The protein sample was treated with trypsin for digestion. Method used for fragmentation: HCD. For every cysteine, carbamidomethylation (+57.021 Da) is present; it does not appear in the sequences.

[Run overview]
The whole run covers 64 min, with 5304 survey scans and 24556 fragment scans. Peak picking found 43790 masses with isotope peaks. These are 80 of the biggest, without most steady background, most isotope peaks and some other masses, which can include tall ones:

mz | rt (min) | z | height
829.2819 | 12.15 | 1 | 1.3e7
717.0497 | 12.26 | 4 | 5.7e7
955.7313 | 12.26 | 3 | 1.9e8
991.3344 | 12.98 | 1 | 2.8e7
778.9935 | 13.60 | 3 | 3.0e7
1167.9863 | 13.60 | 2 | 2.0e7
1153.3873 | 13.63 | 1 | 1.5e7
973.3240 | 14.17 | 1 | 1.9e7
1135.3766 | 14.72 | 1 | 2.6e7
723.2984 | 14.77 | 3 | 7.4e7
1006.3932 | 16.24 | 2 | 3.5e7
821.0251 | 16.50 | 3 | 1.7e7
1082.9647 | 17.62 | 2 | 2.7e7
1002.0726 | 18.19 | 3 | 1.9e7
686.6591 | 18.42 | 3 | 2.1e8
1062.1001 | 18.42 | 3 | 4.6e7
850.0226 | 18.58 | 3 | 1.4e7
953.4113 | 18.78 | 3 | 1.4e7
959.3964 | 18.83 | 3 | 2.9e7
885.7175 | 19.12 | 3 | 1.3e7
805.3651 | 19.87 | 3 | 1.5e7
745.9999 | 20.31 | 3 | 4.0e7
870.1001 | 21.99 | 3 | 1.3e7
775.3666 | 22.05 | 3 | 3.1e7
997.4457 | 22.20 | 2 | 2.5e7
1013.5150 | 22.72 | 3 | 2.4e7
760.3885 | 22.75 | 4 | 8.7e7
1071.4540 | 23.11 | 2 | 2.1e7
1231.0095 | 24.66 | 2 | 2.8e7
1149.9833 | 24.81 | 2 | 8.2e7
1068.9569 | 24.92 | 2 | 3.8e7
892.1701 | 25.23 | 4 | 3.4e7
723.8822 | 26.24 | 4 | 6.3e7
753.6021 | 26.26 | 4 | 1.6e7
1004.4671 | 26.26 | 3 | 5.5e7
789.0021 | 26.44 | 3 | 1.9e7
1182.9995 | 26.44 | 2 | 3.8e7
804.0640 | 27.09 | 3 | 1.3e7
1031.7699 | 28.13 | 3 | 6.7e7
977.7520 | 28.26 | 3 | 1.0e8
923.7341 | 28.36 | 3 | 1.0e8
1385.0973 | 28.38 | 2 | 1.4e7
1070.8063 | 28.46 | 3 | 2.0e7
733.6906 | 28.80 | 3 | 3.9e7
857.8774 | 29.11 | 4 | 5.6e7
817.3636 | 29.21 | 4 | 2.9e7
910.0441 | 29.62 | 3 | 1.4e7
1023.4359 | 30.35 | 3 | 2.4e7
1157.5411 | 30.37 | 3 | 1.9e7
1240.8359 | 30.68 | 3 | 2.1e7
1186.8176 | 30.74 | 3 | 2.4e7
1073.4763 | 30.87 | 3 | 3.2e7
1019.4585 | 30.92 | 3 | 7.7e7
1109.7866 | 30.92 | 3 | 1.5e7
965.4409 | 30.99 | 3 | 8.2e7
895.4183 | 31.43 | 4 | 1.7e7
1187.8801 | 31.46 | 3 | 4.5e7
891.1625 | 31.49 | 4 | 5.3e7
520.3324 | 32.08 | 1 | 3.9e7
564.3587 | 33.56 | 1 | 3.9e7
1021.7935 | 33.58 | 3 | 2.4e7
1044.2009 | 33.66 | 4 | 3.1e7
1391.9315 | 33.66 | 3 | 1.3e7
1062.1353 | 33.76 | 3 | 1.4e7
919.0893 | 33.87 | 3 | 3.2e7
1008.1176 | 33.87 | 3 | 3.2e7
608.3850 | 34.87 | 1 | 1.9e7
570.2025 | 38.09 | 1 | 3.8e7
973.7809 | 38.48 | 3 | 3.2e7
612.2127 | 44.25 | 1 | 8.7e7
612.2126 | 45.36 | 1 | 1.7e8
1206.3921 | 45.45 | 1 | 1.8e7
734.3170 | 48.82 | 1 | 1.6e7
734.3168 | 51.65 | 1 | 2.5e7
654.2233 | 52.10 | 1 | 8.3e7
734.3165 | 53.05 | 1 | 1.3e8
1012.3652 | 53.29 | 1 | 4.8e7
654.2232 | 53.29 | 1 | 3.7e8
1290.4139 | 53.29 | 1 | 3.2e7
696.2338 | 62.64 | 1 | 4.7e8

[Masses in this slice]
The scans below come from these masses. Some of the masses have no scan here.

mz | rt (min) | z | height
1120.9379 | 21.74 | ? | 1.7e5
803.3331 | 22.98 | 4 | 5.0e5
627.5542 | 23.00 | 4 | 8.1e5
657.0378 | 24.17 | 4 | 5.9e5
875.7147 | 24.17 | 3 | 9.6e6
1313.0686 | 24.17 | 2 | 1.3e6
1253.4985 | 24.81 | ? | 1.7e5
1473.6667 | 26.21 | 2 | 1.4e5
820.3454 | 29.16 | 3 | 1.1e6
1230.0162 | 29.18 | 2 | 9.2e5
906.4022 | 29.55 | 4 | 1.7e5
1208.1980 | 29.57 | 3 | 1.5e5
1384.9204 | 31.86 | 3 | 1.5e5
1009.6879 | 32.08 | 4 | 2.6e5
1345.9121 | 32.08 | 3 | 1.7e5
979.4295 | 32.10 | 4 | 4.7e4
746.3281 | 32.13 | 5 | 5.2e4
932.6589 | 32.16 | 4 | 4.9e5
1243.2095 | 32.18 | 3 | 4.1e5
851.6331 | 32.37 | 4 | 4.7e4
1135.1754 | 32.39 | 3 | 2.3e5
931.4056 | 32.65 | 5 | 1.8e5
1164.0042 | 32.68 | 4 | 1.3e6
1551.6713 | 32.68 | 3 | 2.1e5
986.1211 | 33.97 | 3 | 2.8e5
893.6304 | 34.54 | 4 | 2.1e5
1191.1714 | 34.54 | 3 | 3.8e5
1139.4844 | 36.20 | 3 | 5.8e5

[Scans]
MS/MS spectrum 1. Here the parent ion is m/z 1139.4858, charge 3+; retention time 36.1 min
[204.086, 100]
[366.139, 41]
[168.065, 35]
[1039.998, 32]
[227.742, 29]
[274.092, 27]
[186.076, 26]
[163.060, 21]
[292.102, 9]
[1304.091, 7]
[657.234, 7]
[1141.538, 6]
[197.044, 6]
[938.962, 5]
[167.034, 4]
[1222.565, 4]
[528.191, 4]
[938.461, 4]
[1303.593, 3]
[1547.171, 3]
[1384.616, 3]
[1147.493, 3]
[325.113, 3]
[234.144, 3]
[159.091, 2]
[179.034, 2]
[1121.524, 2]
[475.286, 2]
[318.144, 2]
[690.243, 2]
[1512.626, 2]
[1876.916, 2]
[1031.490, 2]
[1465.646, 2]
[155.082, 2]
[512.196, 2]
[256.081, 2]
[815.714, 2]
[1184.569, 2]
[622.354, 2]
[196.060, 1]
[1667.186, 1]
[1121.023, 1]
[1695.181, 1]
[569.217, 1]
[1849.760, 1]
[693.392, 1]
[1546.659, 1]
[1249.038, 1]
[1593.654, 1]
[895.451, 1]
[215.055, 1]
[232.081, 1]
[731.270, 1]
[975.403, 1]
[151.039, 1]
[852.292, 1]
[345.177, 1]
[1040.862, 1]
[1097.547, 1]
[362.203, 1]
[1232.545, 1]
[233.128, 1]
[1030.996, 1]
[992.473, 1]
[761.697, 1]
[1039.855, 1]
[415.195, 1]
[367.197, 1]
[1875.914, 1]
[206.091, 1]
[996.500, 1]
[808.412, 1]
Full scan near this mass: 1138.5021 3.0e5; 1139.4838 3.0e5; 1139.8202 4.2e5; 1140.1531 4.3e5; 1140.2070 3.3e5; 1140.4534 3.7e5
Identified fragments: 234.14 -> y2 | 362.20 -> y3 | 475.29 -> y4 | 622.35 -> y5 | 693.39 -> y6 | 808.41 -> y7 | 895.45 -> y8 | 996.50 -> y9 | 1097.55 -> y10 | 1184.57 -> y11 | 318.14 -> b3 | 345.18 -> y3-NH3 | 233.13 -> a2 | 168.07 -> HexNAc-2H2O oxonium | 186.08 -> HexNAc-H2O oxonium | 204.09 -> HexNAc oxonium | 366.14 -> HexHexNAc oxonium | 528.19 -> Hex2HexNAc oxonium | 938.46 -> Y0 2+ | 1040.00 -> Y1 2+ | 1141.54 -> Y2 2+ | 1222.57 -> Y3 2+ | 1303.59 -> Y4 2+ | 1875.91 -> Y0 | 155.08 -> internal PG | 938.96 -> Y0 2+ isotope | 1304.09 -> Y4 2+ isotope | 1876.92 -> Y0 isotope
Rank 1: YPGIFNSTTSDAFLQSK carrying about 1541 Da of N-glycan of unsettled composition
Assignment confidence: 90%

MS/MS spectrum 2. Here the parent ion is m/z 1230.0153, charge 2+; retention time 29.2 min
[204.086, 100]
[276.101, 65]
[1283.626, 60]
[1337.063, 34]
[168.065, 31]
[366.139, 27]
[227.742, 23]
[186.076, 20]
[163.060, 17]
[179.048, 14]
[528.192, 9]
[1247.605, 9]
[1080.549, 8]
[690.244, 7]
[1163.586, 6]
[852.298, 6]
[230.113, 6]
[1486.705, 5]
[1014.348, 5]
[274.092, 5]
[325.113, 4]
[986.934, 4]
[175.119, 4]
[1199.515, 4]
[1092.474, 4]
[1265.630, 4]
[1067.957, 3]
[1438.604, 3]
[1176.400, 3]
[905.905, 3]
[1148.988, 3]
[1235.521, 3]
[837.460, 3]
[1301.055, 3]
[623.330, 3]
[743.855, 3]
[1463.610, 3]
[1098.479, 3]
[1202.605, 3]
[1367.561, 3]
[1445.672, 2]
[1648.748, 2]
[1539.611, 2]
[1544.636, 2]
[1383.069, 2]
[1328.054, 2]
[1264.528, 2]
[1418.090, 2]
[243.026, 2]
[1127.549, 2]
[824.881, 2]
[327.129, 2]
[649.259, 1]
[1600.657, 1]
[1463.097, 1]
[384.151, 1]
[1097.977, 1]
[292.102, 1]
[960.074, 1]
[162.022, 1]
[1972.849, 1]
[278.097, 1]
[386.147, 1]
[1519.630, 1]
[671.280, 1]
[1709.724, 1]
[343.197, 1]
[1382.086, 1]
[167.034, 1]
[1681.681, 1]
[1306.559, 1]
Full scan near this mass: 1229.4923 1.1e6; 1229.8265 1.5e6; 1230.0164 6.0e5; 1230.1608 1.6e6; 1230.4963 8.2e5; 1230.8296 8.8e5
Identified fragments: 175.12 -> y1 | 623.33 -> y4 | 837.46 -> y6 | 327.13 -> b3-H2O | 168.07 -> HexNAc-2H2O oxonium | 186.08 -> HexNAc-H2O oxonium | 204.09 -> HexNAc oxonium | 366.14 -> HexHexNAc oxonium | 528.19 -> Hex2HexNAc oxonium | 743.86 -> Y2 2+ | 824.88 -> Y3 2+ | 905.91 -> Y4 2+ | 986.93 -> Y5 2+ | 1080.55 -> Y0 | 1283.63 -> Y1 | 1486.71 -> Y2 | 1648.75 -> Y3 | 1972.85 -> Y5
Rank 1: NETIWYVR carrying about 1378 Da of N-glycan of unsettled composition
Assignment confidence: 90%

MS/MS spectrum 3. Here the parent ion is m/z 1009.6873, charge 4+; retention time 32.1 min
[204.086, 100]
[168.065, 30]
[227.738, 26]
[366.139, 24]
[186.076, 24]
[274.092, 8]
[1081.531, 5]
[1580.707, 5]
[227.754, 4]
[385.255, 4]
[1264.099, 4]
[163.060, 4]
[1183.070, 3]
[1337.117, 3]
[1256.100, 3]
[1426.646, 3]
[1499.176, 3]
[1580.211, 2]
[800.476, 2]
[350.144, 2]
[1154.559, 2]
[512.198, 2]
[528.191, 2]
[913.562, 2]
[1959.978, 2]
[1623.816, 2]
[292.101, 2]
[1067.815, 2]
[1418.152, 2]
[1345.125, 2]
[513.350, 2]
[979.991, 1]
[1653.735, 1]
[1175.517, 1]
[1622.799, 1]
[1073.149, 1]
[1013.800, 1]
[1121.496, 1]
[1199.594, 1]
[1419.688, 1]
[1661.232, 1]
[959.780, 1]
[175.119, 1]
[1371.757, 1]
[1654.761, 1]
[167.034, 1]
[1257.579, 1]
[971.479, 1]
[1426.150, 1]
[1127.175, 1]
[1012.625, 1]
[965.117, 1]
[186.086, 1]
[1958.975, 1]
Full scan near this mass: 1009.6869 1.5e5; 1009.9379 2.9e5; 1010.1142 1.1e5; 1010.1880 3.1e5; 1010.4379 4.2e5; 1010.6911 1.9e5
Identified fragments: 175.12 -> y1 | 385.26 -> y3 | 513.35 -> y4 | 800.48 -> y6 | 913.56 -> y7 | 1012.63 -> y8 | 1371.76 -> y11 | 1654.76 -> b15-NH3 | 168.07 -> HexNAc-2H2O oxonium | 186.08 -> HexNAc-H2O oxonium | 204.09 -> HexNAc oxonium | 366.14 -> HexHexNAc oxonium | 512.20 -> HexHexNAcFuc oxonium | 528.19 -> Hex2HexNAc oxonium | 979.99 -> Y0 2+ | 1081.53 -> Y1 2+ | 1154.56 -> Y1+Fuc 2+ | 1183.07 -> Y2 2+ | 1256.10 -> Y2+Fuc 2+ | 1264.10 -> Y3 2+ | 1345.13 -> Y4 2+ | 1426.15 -> Y5 2+ | 1958.98 -> Y0 | 1426.65 -> Y5 2+ isotope | 1959.98 -> Y0 isotope
Rank 1: GEGNETNNMVITWKPLR plus an N-glycan near 2077 Da; its composition is open
Assignment confidence: 90%

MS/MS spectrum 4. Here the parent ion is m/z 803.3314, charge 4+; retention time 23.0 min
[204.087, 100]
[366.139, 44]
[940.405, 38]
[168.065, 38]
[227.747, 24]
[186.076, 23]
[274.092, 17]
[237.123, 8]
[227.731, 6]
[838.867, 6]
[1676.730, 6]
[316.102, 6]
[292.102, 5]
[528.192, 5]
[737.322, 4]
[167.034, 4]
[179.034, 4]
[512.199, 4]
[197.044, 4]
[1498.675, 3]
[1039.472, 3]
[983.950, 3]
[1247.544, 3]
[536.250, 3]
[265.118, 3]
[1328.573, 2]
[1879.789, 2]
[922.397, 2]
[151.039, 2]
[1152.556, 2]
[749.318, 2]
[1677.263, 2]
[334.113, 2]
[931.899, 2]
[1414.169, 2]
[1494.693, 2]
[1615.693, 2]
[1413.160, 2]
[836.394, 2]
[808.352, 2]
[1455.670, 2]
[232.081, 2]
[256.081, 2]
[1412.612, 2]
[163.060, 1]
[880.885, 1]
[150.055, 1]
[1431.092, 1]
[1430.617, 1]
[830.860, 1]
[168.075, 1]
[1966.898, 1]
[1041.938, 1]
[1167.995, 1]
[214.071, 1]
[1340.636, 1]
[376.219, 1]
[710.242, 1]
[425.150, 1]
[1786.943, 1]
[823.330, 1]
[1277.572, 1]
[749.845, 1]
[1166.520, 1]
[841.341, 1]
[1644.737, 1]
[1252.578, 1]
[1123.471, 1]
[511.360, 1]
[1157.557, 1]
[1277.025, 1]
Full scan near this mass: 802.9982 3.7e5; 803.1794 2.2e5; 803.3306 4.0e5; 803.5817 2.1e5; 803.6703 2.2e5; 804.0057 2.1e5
Identified fragments: 376.22 -> y3 | 536.25 -> y4 | 737.32 -> y6 | 836.39 -> y7 | 1252.58 -> y11 | 1412.61 -> y12 | 265.12 -> b2 | 425.15 -> b3 | 841.34 -> b7 | 940.41 -> b8 | 710.24 -> b6-H2O | 823.33 -> b7-H2O | 922.40 -> b8-H2O | 1123.47 -> b10-H2O | 237.12 -> a2 | 168.07 -> HexNAc-2H2O oxonium | 186.08 -> HexNAc-H2O oxonium | 204.09 -> HexNAc oxonium | 366.14 -> HexHexNAc oxonium | 512.20 -> HexHexNAcFuc oxonium | 528.19 -> Hex2HexNAc oxonium | 838.87 -> Y0 2+ | 1041.94 -> Y2 2+ | 1676.73 -> Y0 | 1879.79 -> Y1
Rank 1: TYCSSELVSNCTQK, glycosylated (about 1534 Da of glycan, composition uncertain)
Assignment confidence: 90%

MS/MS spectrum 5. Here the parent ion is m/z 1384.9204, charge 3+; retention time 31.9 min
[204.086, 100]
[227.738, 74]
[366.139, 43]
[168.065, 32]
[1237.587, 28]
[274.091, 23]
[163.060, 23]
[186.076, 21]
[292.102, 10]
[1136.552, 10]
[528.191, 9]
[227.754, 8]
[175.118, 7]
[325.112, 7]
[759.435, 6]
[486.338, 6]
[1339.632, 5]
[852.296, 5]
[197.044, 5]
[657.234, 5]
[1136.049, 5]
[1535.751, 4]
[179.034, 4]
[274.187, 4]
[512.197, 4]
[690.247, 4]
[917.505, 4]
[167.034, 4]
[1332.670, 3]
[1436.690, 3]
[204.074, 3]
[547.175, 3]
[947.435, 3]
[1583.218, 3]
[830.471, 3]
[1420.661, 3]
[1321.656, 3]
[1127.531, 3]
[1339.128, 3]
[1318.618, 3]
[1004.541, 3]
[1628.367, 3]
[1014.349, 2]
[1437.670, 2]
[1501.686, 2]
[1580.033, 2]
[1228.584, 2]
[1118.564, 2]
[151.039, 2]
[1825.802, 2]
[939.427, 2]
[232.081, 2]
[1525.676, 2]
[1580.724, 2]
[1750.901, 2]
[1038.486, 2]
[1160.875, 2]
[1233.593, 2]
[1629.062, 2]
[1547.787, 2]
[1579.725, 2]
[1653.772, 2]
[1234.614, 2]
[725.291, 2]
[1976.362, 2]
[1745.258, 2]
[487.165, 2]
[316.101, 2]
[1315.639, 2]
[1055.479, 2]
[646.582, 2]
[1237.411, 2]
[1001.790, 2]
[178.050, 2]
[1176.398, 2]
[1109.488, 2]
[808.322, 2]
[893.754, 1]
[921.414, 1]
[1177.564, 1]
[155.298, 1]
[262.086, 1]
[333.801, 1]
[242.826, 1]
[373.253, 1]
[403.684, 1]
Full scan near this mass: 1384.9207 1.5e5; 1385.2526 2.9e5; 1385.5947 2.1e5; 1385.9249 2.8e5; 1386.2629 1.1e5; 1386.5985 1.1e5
Identified fragments: 175.12 -> y1 | 274.19 -> y2 | 373.25 -> y3 | 486.34 -> y4 | 759.44 -> y7 | 830.47 -> y8 | 917.51 -> y9 | 1004.54 -> y10 | 1118.56 -> y11 | 1233.59 -> y12 | 1332.67 -> y13 | 725.29 -> b6 | 939.43 -> b8 | 1038.49 -> b9 | 1315.64 -> y13-NH3 | 808.32 -> b7-H2O | 921.41 -> b8-H2O | 168.07 -> HexNAc-2H2O oxonium | 186.08 -> HexNAc-H2O oxonium | 204.09 -> HexNAc oxonium | 274.09 -> NeuAc-H2O oxonium | 292.10 -> NeuAc oxonium | 366.14 -> HexHexNAc oxonium | 512.20 -> HexHexNAcFuc oxonium | 528.19 -> Hex2HexNAc oxonium | 657.23 -> HexHexNAcNeuAc oxonium | 1136.05 -> Y0 2+ | 1237.59 -> Y1 2+ | 1339.13 -> Y2 2+ | 262.09 -> internal TC | 1136.55 -> Y0 2+ isotope | 1339.63 -> Y2 2+ isotope
Rank 1: YTCTAQTIVDNSSASADLVVR with an N-glycan of about 1882 Da, composition not settled
Assignment confidence: 90%

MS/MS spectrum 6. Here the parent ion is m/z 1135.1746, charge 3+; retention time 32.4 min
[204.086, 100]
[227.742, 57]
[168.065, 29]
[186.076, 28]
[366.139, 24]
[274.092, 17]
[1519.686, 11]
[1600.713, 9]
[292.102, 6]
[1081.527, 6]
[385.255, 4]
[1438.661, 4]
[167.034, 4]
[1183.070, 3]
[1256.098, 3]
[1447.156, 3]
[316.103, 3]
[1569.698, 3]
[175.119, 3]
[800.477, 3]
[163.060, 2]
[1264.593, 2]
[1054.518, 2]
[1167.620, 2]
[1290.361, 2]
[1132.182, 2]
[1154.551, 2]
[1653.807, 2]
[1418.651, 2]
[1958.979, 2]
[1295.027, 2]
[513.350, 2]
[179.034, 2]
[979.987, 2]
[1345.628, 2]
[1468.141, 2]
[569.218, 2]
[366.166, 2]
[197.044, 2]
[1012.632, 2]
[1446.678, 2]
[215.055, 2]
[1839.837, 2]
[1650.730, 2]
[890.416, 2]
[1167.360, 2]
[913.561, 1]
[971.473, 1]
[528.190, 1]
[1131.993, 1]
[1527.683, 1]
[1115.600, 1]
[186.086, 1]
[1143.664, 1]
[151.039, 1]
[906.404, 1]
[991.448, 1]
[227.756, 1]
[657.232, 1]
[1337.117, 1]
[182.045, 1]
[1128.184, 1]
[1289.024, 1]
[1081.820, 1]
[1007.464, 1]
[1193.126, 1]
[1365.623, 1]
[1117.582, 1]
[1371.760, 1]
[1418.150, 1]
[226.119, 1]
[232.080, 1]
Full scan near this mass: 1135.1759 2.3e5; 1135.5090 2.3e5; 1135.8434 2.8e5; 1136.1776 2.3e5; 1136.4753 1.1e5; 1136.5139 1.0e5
Identified fragments: 175.12 -> y1 | 385.26 -> y3 | 513.35 -> y4 | 800.48 -> y6 | 913.56 -> y7 | 1012.63 -> y8 | 1143.66 -> y9 | 1371.76 -> y11 | 168.07 -> HexNAc-2H2O oxonium | 186.08 -> HexNAc-H2O oxonium | 204.09 -> HexNAc oxonium | 366.14 -> HexHexNAc oxonium | 528.19 -> Hex2HexNAc oxonium | 979.99 -> Y0 2+ | 1081.53 -> Y1 2+ | 1154.55 -> Y1+Fuc 2+ | 1183.07 -> Y2 2+ | 1256.10 -> Y2+Fuc 2+ | 1958.98 -> Y0
Rank 1: GEGNETNNMVITWKPLR with an N-glycan of about 1445 Da, composition not settled
Assignment confidence: 90%

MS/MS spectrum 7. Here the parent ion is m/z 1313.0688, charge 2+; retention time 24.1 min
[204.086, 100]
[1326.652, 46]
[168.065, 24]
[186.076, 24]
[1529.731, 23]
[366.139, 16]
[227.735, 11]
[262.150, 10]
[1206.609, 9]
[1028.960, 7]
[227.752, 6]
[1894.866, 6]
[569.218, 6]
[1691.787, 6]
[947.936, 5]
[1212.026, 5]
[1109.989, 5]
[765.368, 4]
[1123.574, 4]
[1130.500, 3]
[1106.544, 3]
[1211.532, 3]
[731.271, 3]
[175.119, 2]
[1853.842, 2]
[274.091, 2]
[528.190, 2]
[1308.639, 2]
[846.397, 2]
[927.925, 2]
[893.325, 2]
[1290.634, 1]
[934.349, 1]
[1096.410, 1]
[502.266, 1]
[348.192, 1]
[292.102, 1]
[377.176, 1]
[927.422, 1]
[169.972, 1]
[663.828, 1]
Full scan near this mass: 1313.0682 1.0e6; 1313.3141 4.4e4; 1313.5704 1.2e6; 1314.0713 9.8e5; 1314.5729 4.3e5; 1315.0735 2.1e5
Identified fragments: 175.12 -> y1 | 262.15 -> y2 | 377.18 -> y3 | 348.19 -> b3 | 502.27 -> b5-H2O | 168.07 -> HexNAc-2H2O oxonium | 186.08 -> HexNAc-H2O oxonium | 204.09 -> HexNAc oxonium | 366.14 -> HexHexNAc oxonium | 528.19 -> Hex2HexNAc oxonium | 663.83 -> Y1 2+ | 765.37 -> Y2 2+ | 846.40 -> Y3 2+ | 927.42 -> Y4 2+ | 1123.57 -> Y0 | 1326.65 -> Y1 | 1529.73 -> Y2 | 1691.79 -> Y3 | 1853.84 -> Y4 | 927.93 -> Y4 2+ isotope
Rank 1: LAYATINDSR carrying about 1502 Da of N-glycan of unsettled composition
Assignment confidence: 90%

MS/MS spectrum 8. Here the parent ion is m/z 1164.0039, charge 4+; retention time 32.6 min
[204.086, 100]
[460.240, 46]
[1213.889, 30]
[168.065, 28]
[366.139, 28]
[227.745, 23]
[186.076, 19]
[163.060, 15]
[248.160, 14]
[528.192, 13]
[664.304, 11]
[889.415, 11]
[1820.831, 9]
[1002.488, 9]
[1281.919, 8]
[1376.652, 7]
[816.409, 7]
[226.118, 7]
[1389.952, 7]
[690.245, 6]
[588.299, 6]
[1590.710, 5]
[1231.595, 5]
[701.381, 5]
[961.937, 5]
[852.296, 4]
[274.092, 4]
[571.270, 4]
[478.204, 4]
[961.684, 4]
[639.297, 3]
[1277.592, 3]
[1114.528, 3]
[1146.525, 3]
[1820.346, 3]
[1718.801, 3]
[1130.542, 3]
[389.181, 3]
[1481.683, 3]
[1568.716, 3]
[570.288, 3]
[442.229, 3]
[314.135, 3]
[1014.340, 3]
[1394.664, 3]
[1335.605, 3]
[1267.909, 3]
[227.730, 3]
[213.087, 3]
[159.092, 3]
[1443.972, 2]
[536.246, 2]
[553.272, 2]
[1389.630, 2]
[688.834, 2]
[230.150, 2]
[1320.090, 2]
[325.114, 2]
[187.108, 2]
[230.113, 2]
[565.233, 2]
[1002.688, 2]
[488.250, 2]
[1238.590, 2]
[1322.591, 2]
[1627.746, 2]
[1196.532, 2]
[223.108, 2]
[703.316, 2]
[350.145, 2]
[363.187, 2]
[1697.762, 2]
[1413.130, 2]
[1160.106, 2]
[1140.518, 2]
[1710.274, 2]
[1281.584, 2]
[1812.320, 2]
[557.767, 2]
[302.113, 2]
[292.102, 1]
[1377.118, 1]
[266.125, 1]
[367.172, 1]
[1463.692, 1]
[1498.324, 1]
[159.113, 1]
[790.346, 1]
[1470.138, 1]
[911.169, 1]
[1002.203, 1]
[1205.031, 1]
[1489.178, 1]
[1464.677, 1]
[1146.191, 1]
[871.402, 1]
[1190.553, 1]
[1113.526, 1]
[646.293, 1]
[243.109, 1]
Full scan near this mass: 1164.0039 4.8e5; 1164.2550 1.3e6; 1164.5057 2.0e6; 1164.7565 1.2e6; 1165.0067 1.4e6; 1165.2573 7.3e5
Identified fragments: 248.16 -> y2 | 363.19 -> y3 | 460.24 -> y4 | 588.30 -> y5 | 701.38 -> y6 | 816.41 -> y7 | 1002.49 -> y8 | 1130.54 -> y9 | 1231.60 -> y10 | 1394.66 -> y11 | 1481.68 -> y12 | 1568.72 -> y13 | 187.11 -> b2 | 536.25 -> b5 | 664.30 -> b6 | 889.42 -> b8 | 1114.53 -> b10 | 557.77 -> b10 2+ | 1277.59 -> b11 | 639.30 -> b11 2+ | 1376.65 -> b12 | 688.83 -> b12 2+ | 1463.69 -> b13 | 1489.18 -> b25 2+ | 230.15 -> y2-H2O | 442.23 -> y4-H2O | 570.29 -> y5-H2O | 571.27 -> y5-NH3 | 1113.53 -> y9-NH3 | 646.29 -> b6-H2O | 871.40 -> b8-H2O | 159.11 -> a2 | 168.07 -> HexNAc-2H2O oxonium | 186.08 -> HexNAc-H2O oxonium | 204.09 -> HexNAc oxonium | 366.14 -> HexHexNAc oxonium | 528.19 -> Hex2HexNAc oxonium | 1146.19 -> Y0 3+ | 1213.89 -> Y1 3+ | 1281.58 -> Y2 3+ | 1335.61 -> Y3 3+ | 1718.80 -> Y0 2+ | 213.09 -> internal PD | 226.12 -> internal QP | 230.11 -> internal TQ | 243.11 -> internal NQ | 266.13 -> internal HQ | 302.11 -> internal WD | 314.14 -> internal PDT | 350.15 -> internal PDH | 389.18 -> internal PQY | 478.20 -> internal PDHQ | 488.25 -> internal PQYV | 703.32 -> internal PDHQPQ | 159.09 -> W immonium | 1146.53 -> Y0 3+ isotope
Rank 1: VSPDHQPQPQYVSYNQSSYTQWDLQPDTK with an N-glycan of about 1216 Da, composition not settled
Assignment confidence: 90%

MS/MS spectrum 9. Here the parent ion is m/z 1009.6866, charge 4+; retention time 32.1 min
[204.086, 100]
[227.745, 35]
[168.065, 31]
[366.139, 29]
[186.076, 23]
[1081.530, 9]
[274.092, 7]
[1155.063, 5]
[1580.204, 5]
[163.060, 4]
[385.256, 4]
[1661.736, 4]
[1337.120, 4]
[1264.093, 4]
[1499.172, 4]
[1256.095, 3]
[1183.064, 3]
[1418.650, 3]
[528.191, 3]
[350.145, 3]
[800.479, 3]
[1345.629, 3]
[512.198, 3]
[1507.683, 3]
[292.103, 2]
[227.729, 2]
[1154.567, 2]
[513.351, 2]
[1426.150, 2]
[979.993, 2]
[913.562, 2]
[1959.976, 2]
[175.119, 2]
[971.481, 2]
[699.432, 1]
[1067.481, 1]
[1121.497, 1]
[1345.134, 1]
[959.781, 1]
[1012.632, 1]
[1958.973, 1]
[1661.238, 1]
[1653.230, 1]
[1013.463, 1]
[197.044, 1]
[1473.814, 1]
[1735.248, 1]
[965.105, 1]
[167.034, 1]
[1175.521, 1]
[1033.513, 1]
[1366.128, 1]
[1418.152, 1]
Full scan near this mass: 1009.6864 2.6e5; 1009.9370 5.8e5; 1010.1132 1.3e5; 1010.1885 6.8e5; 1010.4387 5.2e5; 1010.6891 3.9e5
Identified fragments: 175.12 -> y1 | 385.26 -> y3 | 513.35 -> y4 | 699.43 -> y5 | 800.48 -> y6 | 913.56 -> y7 | 1012.63 -> y8 | 168.07 -> HexNAc-2H2O oxonium | 186.08 -> HexNAc-H2O oxonium | 204.09 -> HexNAc oxonium | 366.14 -> HexHexNAc oxonium | 512.20 -> HexHexNAcFuc oxonium | 528.19 -> Hex2HexNAc oxonium | 979.99 -> Y0 2+ | 1081.53 -> Y1 2+ | 1154.57 -> Y1+Fuc 2+ | 1183.06 -> Y2 2+ | 1256.10 -> Y2+Fuc 2+ | 1264.09 -> Y3 2+ | 1345.13 -> Y4 2+ | 1426.15 -> Y5 2+ | 1958.97 -> Y0 | 1155.06 -> Y1+Fuc 2+ isotope | 1345.63 -> Y4 2+ isotope | 1959.98 -> Y0 isotope
Rank 1: GEGNETNNMVITWKPLR with an N-glycan of about 2077 Da, composition not settled
Assignment confidence: 90%

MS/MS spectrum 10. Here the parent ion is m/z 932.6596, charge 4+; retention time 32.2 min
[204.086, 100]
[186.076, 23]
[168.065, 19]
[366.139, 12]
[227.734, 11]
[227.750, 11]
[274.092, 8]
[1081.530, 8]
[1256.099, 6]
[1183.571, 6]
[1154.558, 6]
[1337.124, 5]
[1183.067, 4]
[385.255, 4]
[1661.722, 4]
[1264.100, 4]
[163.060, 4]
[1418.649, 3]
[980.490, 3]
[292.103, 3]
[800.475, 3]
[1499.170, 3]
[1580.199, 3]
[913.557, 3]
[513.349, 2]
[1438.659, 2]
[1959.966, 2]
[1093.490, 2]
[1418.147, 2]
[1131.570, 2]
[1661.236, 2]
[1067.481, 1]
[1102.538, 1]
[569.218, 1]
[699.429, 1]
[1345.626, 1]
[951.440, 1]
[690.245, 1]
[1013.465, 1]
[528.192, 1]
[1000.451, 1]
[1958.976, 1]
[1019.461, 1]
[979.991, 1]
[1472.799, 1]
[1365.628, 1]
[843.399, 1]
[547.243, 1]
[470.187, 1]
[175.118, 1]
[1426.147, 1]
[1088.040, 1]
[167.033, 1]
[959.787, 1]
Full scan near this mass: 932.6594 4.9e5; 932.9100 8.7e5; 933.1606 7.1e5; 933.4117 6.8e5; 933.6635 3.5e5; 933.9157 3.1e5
Identified fragments: 175.12 -> y1 | 385.26 -> y3 | 513.35 -> y4 | 699.43 -> y5 | 800.48 -> y6 | 913.56 -> y7 | 1472.80 -> y12 | 168.07 -> HexNAc-2H2O oxonium | 186.08 -> HexNAc-H2O oxonium | 204.09 -> HexNAc oxonium | 366.14 -> HexHexNAc oxonium | 528.19 -> Hex2HexNAc oxonium | 979.99 -> Y0 2+ | 1081.53 -> Y1 2+ | 1154.56 -> Y1+Fuc 2+ | 1183.07 -> Y2 2+ | 1256.10 -> Y2+Fuc 2+ | 1264.10 -> Y3 2+ | 1426.15 -> Y5 2+ | 1958.98 -> Y0 | 1183.57 -> Y2 2+ isotope | 1959.97 -> Y0 isotope
Rank 1: GEGNETNNMVITWKPLR with an N-glycan of about 1769 Da, composition not settled
Assignment confidence: 90%

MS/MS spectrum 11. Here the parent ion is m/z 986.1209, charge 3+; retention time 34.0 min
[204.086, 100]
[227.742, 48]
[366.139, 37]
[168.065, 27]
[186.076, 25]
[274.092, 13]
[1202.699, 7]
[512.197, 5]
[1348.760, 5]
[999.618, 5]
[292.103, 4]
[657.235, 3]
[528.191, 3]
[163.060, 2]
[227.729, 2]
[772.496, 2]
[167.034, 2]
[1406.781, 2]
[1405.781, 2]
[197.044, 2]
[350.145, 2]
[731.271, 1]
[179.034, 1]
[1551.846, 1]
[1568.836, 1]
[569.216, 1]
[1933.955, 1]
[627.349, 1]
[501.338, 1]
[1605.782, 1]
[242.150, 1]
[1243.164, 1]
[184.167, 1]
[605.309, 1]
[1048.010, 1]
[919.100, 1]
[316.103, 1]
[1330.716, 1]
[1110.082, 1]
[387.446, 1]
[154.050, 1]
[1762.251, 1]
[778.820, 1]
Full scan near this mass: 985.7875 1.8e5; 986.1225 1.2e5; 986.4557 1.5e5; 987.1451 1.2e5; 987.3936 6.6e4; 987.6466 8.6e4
Identified fragments: 501.34 -> y4 | 772.50 -> y7 | 627.35 -> b6 | 168.07 -> HexNAc-2H2O oxonium | 186.08 -> HexNAc-H2O oxonium | 204.09 -> HexNAc oxonium | 366.14 -> HexHexNAc oxonium | 512.20 -> HexHexNAcFuc oxonium | 528.19 -> Hex2HexNAc oxonium | 999.62 -> Y0 | 1202.70 -> Y1 | 1348.76 -> Y1+Fuc | 1405.78 -> Y2 | 1551.85 -> Y2+Fuc | 242.15 -> internal LQ | 1406.78 -> Y2 isotope
Rank 1: NLSALQLLK carrying about 1956 Da of N-glycan of unsettled composition, taking the precursor as the M+1 isotope peak
Assignment confidence: 90%

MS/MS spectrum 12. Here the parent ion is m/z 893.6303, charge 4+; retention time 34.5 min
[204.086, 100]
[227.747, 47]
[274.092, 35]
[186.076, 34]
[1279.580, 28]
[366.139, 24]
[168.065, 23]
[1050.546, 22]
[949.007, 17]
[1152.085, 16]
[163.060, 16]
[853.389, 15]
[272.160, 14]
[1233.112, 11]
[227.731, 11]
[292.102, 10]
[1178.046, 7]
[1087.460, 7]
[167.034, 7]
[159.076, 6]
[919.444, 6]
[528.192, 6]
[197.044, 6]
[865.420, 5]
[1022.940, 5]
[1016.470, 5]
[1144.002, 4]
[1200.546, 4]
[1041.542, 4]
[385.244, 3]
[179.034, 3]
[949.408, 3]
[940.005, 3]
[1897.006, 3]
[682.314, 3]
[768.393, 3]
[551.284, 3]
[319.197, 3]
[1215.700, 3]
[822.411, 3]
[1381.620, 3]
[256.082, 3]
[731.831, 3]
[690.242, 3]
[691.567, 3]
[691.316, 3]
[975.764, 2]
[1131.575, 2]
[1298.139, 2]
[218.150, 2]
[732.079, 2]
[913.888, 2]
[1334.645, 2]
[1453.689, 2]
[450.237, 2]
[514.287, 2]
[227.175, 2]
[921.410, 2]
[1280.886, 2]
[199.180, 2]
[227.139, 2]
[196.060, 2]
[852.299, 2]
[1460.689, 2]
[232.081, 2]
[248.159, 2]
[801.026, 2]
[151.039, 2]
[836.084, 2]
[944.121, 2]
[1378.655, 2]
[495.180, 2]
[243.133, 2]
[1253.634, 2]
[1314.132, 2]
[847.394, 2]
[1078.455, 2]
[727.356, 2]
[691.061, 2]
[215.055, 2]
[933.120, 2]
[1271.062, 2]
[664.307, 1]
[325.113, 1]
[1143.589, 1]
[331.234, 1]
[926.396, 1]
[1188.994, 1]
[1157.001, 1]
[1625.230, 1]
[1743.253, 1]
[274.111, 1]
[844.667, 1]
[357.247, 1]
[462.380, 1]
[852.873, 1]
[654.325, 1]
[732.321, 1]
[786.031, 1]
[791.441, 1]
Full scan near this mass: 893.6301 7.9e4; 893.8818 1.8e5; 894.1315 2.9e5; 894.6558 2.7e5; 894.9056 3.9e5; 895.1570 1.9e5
Identified fragments: 248.16 -> y2 | 319.20 -> y3 | 450.24 -> y4 | 551.28 -> y5 | 926.40 -> y8 | 921.41 -> y16 2+ | 159.08 -> b2 | 272.16 -> b3 | 385.24 -> b4 | 514.29 -> b5 | 357.25 -> a4 | 168.07 -> HexNAc-2H2O oxonium | 186.08 -> HexNAc-H2O oxonium | 204.09 -> HexNAc oxonium | 366.14 -> HexHexNAc oxonium | 528.19 -> Hex2HexNAc oxonium | 691.06 -> Y2 4+ | 853.39 -> Y1 3+ | 1178.05 -> Y0 2+ | 1279.58 -> Y1 2+ | 199.18 -> internal LL-CO | 227.18 -> internal LL | 243.13 -> internal LE | 691.32 -> Y2 4+ isotope | 691.57 -> Y2 4+ 2nd isotope
Rank 1: SALLEFACAHSLENCTTMATK carrying about 1216 Da of N-glycan of unsettled composition
Assignment confidence: 90%

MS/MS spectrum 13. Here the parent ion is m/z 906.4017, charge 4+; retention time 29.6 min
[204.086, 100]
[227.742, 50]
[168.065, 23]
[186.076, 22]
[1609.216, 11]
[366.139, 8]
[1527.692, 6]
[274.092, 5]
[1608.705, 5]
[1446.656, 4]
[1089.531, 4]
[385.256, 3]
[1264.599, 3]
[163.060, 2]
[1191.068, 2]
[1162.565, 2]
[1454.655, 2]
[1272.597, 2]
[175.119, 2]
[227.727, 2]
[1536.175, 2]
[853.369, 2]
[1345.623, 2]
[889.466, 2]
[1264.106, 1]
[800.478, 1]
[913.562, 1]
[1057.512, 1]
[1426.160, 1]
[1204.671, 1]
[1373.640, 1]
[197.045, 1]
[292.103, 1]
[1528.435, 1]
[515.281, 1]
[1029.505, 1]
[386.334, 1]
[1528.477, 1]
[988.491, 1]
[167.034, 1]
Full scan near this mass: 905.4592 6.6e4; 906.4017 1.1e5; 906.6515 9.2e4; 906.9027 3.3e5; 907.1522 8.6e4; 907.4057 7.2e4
Identified fragments: 175.12 -> y1 | 385.26 -> y3 | 800.48 -> y6 | 913.56 -> y7 | 168.07 -> HexNAc-2H2O oxonium | 186.08 -> HexNAc-H2O oxonium | 204.09 -> HexNAc oxonium | 366.14 -> HexHexNAc oxonium | 1264.11 -> Y3 2+ | 1426.16 -> Y5 2+ | 1264.60 -> Y3 2+ isotope
Rank 1: GEGNETNNMVITWKPLR, glycosylated (about 1664 Da of glycan, composition uncertain)
Assignment confidence: 90%

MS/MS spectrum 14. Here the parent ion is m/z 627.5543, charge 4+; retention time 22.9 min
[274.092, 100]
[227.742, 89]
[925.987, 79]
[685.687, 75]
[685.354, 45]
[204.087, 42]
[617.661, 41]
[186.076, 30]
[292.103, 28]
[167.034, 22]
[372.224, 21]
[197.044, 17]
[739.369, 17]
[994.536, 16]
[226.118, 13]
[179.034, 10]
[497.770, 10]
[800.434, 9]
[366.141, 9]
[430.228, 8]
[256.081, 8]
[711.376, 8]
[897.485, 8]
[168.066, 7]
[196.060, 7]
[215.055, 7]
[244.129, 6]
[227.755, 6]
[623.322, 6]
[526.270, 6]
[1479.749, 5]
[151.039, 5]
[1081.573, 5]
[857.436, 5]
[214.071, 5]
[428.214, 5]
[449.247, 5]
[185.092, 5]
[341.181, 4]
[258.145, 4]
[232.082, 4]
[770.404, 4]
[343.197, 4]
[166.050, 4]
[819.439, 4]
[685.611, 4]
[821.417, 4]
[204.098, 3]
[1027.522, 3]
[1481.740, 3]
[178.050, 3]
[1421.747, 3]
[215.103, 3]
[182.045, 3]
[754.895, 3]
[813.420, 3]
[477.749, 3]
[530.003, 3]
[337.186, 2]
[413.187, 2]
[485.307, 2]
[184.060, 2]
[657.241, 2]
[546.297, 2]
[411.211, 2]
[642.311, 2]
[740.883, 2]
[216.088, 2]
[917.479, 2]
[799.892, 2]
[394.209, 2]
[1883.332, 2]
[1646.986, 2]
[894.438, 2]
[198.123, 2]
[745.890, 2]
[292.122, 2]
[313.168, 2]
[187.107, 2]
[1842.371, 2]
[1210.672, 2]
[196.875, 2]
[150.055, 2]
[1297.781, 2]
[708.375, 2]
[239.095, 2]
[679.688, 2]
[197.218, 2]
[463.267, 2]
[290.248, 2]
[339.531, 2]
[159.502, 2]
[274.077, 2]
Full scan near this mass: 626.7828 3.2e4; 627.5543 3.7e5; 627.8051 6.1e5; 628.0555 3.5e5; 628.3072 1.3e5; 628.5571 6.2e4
Identified fragments: 372.22 -> y3 | 485.31 -> y4 | 800.43 -> y7 | 897.49 -> y8 | 449.25 -> y8 2+ | 994.54 -> y9 | 497.77 -> y9 2+ | 1081.57 -> y10 | 1421.75 -> y13 | 711.38 -> y13 2+ | 754.90 -> y14 2+ | 546.30 -> y15 3+ | 215.10 -> b2 | 343.20 -> b3 | 430.23 -> b4 | 642.31 -> b6 | 770.40 -> b7 | 857.44 -> b8 | 477.75 -> b9 2+ | 526.27 -> b10 2+ | 1479.75 -> b14 | 258.15 -> y2-NH3 | 745.89 -> y14-H2O 2+ | 187.11 -> a2 | 168.07 -> HexNAc-2H2O oxonium | 186.08 -> HexNAc-H2O oxonium | 204.09 -> HexNAc oxonium | 274.09 -> NeuAc-H2O oxonium | 292.10 -> NeuAc oxonium | 366.14 -> HexHexNAc oxonium | 617.66 -> Y0 3+ | 657.24 -> HexHexNAcNeuAc oxonium | 685.35 -> Y1 3+ | 925.99 -> Y0 2+ | 1027.52 -> Y1 2+ | 185.09 -> internal SP | 198.12 -> internal PQ-CO | 226.12 -> internal PQ | 244.13 -> internal DK | 341.18 -> internal PDK | 413.19 -> internal PPSM | 428.21 -> internal DKSP | 623.32 -> internal PPPSML | 685.69 -> Y1 3+ isotope
Rank 1: VDKSPDKSPPPSMLPQK + O-linked sugar of composition HexNAc1Hex1NeuAc1 (+656.228 Da) (site open)
Assignment confidence: 90%

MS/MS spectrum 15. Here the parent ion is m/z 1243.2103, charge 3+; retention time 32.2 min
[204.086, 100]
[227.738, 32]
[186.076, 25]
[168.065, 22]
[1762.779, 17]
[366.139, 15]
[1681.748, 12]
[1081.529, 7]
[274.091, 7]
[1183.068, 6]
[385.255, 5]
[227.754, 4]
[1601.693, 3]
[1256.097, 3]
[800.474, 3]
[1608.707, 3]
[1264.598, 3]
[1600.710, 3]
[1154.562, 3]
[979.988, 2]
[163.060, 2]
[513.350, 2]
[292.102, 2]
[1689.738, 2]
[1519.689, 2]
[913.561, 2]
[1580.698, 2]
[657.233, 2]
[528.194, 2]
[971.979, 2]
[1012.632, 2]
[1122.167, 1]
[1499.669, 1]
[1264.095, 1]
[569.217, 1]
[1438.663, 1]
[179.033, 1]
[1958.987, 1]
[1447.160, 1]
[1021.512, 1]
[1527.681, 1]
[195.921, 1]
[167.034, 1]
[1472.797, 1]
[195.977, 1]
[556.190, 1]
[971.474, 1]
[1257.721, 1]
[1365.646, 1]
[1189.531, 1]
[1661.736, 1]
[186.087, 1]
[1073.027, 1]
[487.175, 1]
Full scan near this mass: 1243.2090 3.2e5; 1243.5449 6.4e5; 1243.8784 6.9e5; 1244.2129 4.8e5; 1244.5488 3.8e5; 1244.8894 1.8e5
Identified fragments: 385.26 -> y3 | 513.35 -> y4 | 800.47 -> y6 | 913.56 -> y7 | 1012.63 -> y8 | 1257.72 -> y10 | 1472.80 -> y12 | 487.18 -> b5 | 168.07 -> HexNAc-2H2O oxonium | 186.08 -> HexNAc-H2O oxonium | 204.09 -> HexNAc oxonium | 366.14 -> HexHexNAc oxonium | 528.19 -> Hex2HexNAc oxonium | 979.99 -> Y0 2+ | 1081.53 -> Y1 2+ | 1154.56 -> Y1+Fuc 2+ | 1183.07 -> Y2 2+ | 1256.10 -> Y2+Fuc 2+ | 1264.10 -> Y3 2+ | 1958.99 -> Y0 | 1264.60 -> Y3 2+ isotope
Rank 1: GEGNETNNMVITWKPLR plus an N-glycan near 1769 Da; its composition is open
Assignment confidence: 90%

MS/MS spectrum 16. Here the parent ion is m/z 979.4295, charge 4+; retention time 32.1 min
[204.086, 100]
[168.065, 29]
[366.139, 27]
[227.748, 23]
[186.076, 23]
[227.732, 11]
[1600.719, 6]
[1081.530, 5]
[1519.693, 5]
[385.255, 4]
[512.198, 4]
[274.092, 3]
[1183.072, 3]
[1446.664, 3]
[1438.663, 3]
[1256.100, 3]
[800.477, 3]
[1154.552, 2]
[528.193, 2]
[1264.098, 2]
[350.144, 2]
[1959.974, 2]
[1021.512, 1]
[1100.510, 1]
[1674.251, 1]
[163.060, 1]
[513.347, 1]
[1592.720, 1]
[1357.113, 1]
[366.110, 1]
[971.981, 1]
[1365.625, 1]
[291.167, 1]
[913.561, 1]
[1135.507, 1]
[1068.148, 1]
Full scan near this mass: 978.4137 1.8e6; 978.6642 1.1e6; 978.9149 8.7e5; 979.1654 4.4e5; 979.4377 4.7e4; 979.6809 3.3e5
Identified fragments: 385.26 -> y3 | 513.35 -> y4 | 800.48 -> y6 | 913.56 -> y7 | 168.07 -> HexNAc-2H2O oxonium | 186.08 -> HexNAc-H2O oxonium | 204.09 -> HexNAc oxonium | 366.14 -> HexHexNAc oxonium | 512.20 -> HexHexNAcFuc oxonium | 528.19 -> Hex2HexNAc oxonium | 1081.53 -> Y1 2+ | 1154.55 -> Y1+Fuc 2+ | 1183.07 -> Y2 2+ | 1256.10 -> Y2+Fuc 2+ | 1264.10 -> Y3 2+
Rank 1: GEGNETNNMVITWKPLR, glycosylated (about 1956 Da of glycan, composition uncertain)
Assignment confidence: 90%

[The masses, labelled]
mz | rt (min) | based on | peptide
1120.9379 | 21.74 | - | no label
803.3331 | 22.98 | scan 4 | TYCSSELVSNCTQK carrying about 1534 Da of N-glycan of unsettled composition
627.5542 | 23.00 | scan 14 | VDKSPDKSPPPSMLPQK and O-linked sugar of composition HexNAc1Hex1NeuAc1 (+656.228 Da), position not fixed by the fragments
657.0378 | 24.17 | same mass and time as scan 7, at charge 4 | LAYATINDSR carrying about 1502 Da of N-glycan of unsettled composition
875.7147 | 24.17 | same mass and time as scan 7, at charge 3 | LAYATINDSR carrying about 1502 Da of N-glycan of unsettled composition
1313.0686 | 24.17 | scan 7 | LAYATINDSR, glycosylated (about 1502 Da of glycan, composition uncertain)
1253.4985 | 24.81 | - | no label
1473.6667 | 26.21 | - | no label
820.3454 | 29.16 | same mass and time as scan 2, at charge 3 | NETIWYVR, glycosylated (about 1378 Da of glycan, composition uncertain)
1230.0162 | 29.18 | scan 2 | NETIWYVR plus an N-glycan near 1378 Da; its composition is open
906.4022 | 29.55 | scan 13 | GEGNETNNMVITWKPLR plus an N-glycan near 1664 Da; its composition is open
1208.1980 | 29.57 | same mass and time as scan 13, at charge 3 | GEGNETNNMVITWKPLR carrying about 1664 Da of N-glycan of unsettled composition
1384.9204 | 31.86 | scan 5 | YTCTAQTIVDNSSASADLVVR carrying about 1882 Da of N-glycan of unsettled composition
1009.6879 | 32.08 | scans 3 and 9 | GEGNETNNMVITWKPLR with an N-glycan of about 2077 Da, composition not settled
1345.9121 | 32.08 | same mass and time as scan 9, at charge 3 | GEGNETNNMVITWKPLR carrying about 2077 Da of N-glycan of unsettled composition
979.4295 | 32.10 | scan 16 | GEGNETNNMVITWKPLR with an N-glycan of about 1956 Da, composition not settled
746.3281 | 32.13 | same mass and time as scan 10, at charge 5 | GEGNETNNMVITWKPLR with an N-glycan of about 1769 Da, composition not settled
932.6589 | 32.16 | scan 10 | GEGNETNNMVITWKPLR, glycosylated (about 1769 Da of glycan, composition uncertain)
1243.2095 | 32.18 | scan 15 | GEGNETNNMVITWKPLR carrying about 1769 Da of N-glycan of unsettled composition
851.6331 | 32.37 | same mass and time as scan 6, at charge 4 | GEGNETNNMVITWKPLR carrying about 1445 Da of N-glycan of unsettled composition
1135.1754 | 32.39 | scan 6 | GEGNETNNMVITWKPLR with an N-glycan of about 1445 Da, composition not settled
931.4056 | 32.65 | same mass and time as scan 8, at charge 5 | VSPDHQPQPQYVSYNQSSYTQWDLQPDTK plus an N-glycan near 1216 Da; its composition is open
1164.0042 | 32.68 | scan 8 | VSPDHQPQPQYVSYNQSSYTQWDLQPDTK with an N-glycan of about 1216 Da, composition not settled
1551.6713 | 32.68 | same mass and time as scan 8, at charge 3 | VSPDHQPQPQYVSYNQSSYTQWDLQPDTK with an N-glycan of about 1216 Da, composition not settled
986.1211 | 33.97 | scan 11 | NLSALQLLK plus an N-glycan near 1956 Da; its composition is open, taking the precursor as the M+1 isotope peak
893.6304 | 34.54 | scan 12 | SALLEFACAHSLENCTTMATK plus an N-glycan near 1216 Da; its composition is open
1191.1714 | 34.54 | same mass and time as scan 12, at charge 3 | SALLEFACAHSLENCTTMATK, glycosylated (about 1216 Da of glycan, composition uncertain)
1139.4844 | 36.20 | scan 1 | YPGIFNSTTSDAFLQSK carrying about 1541 Da of N-glycan of unsettled composition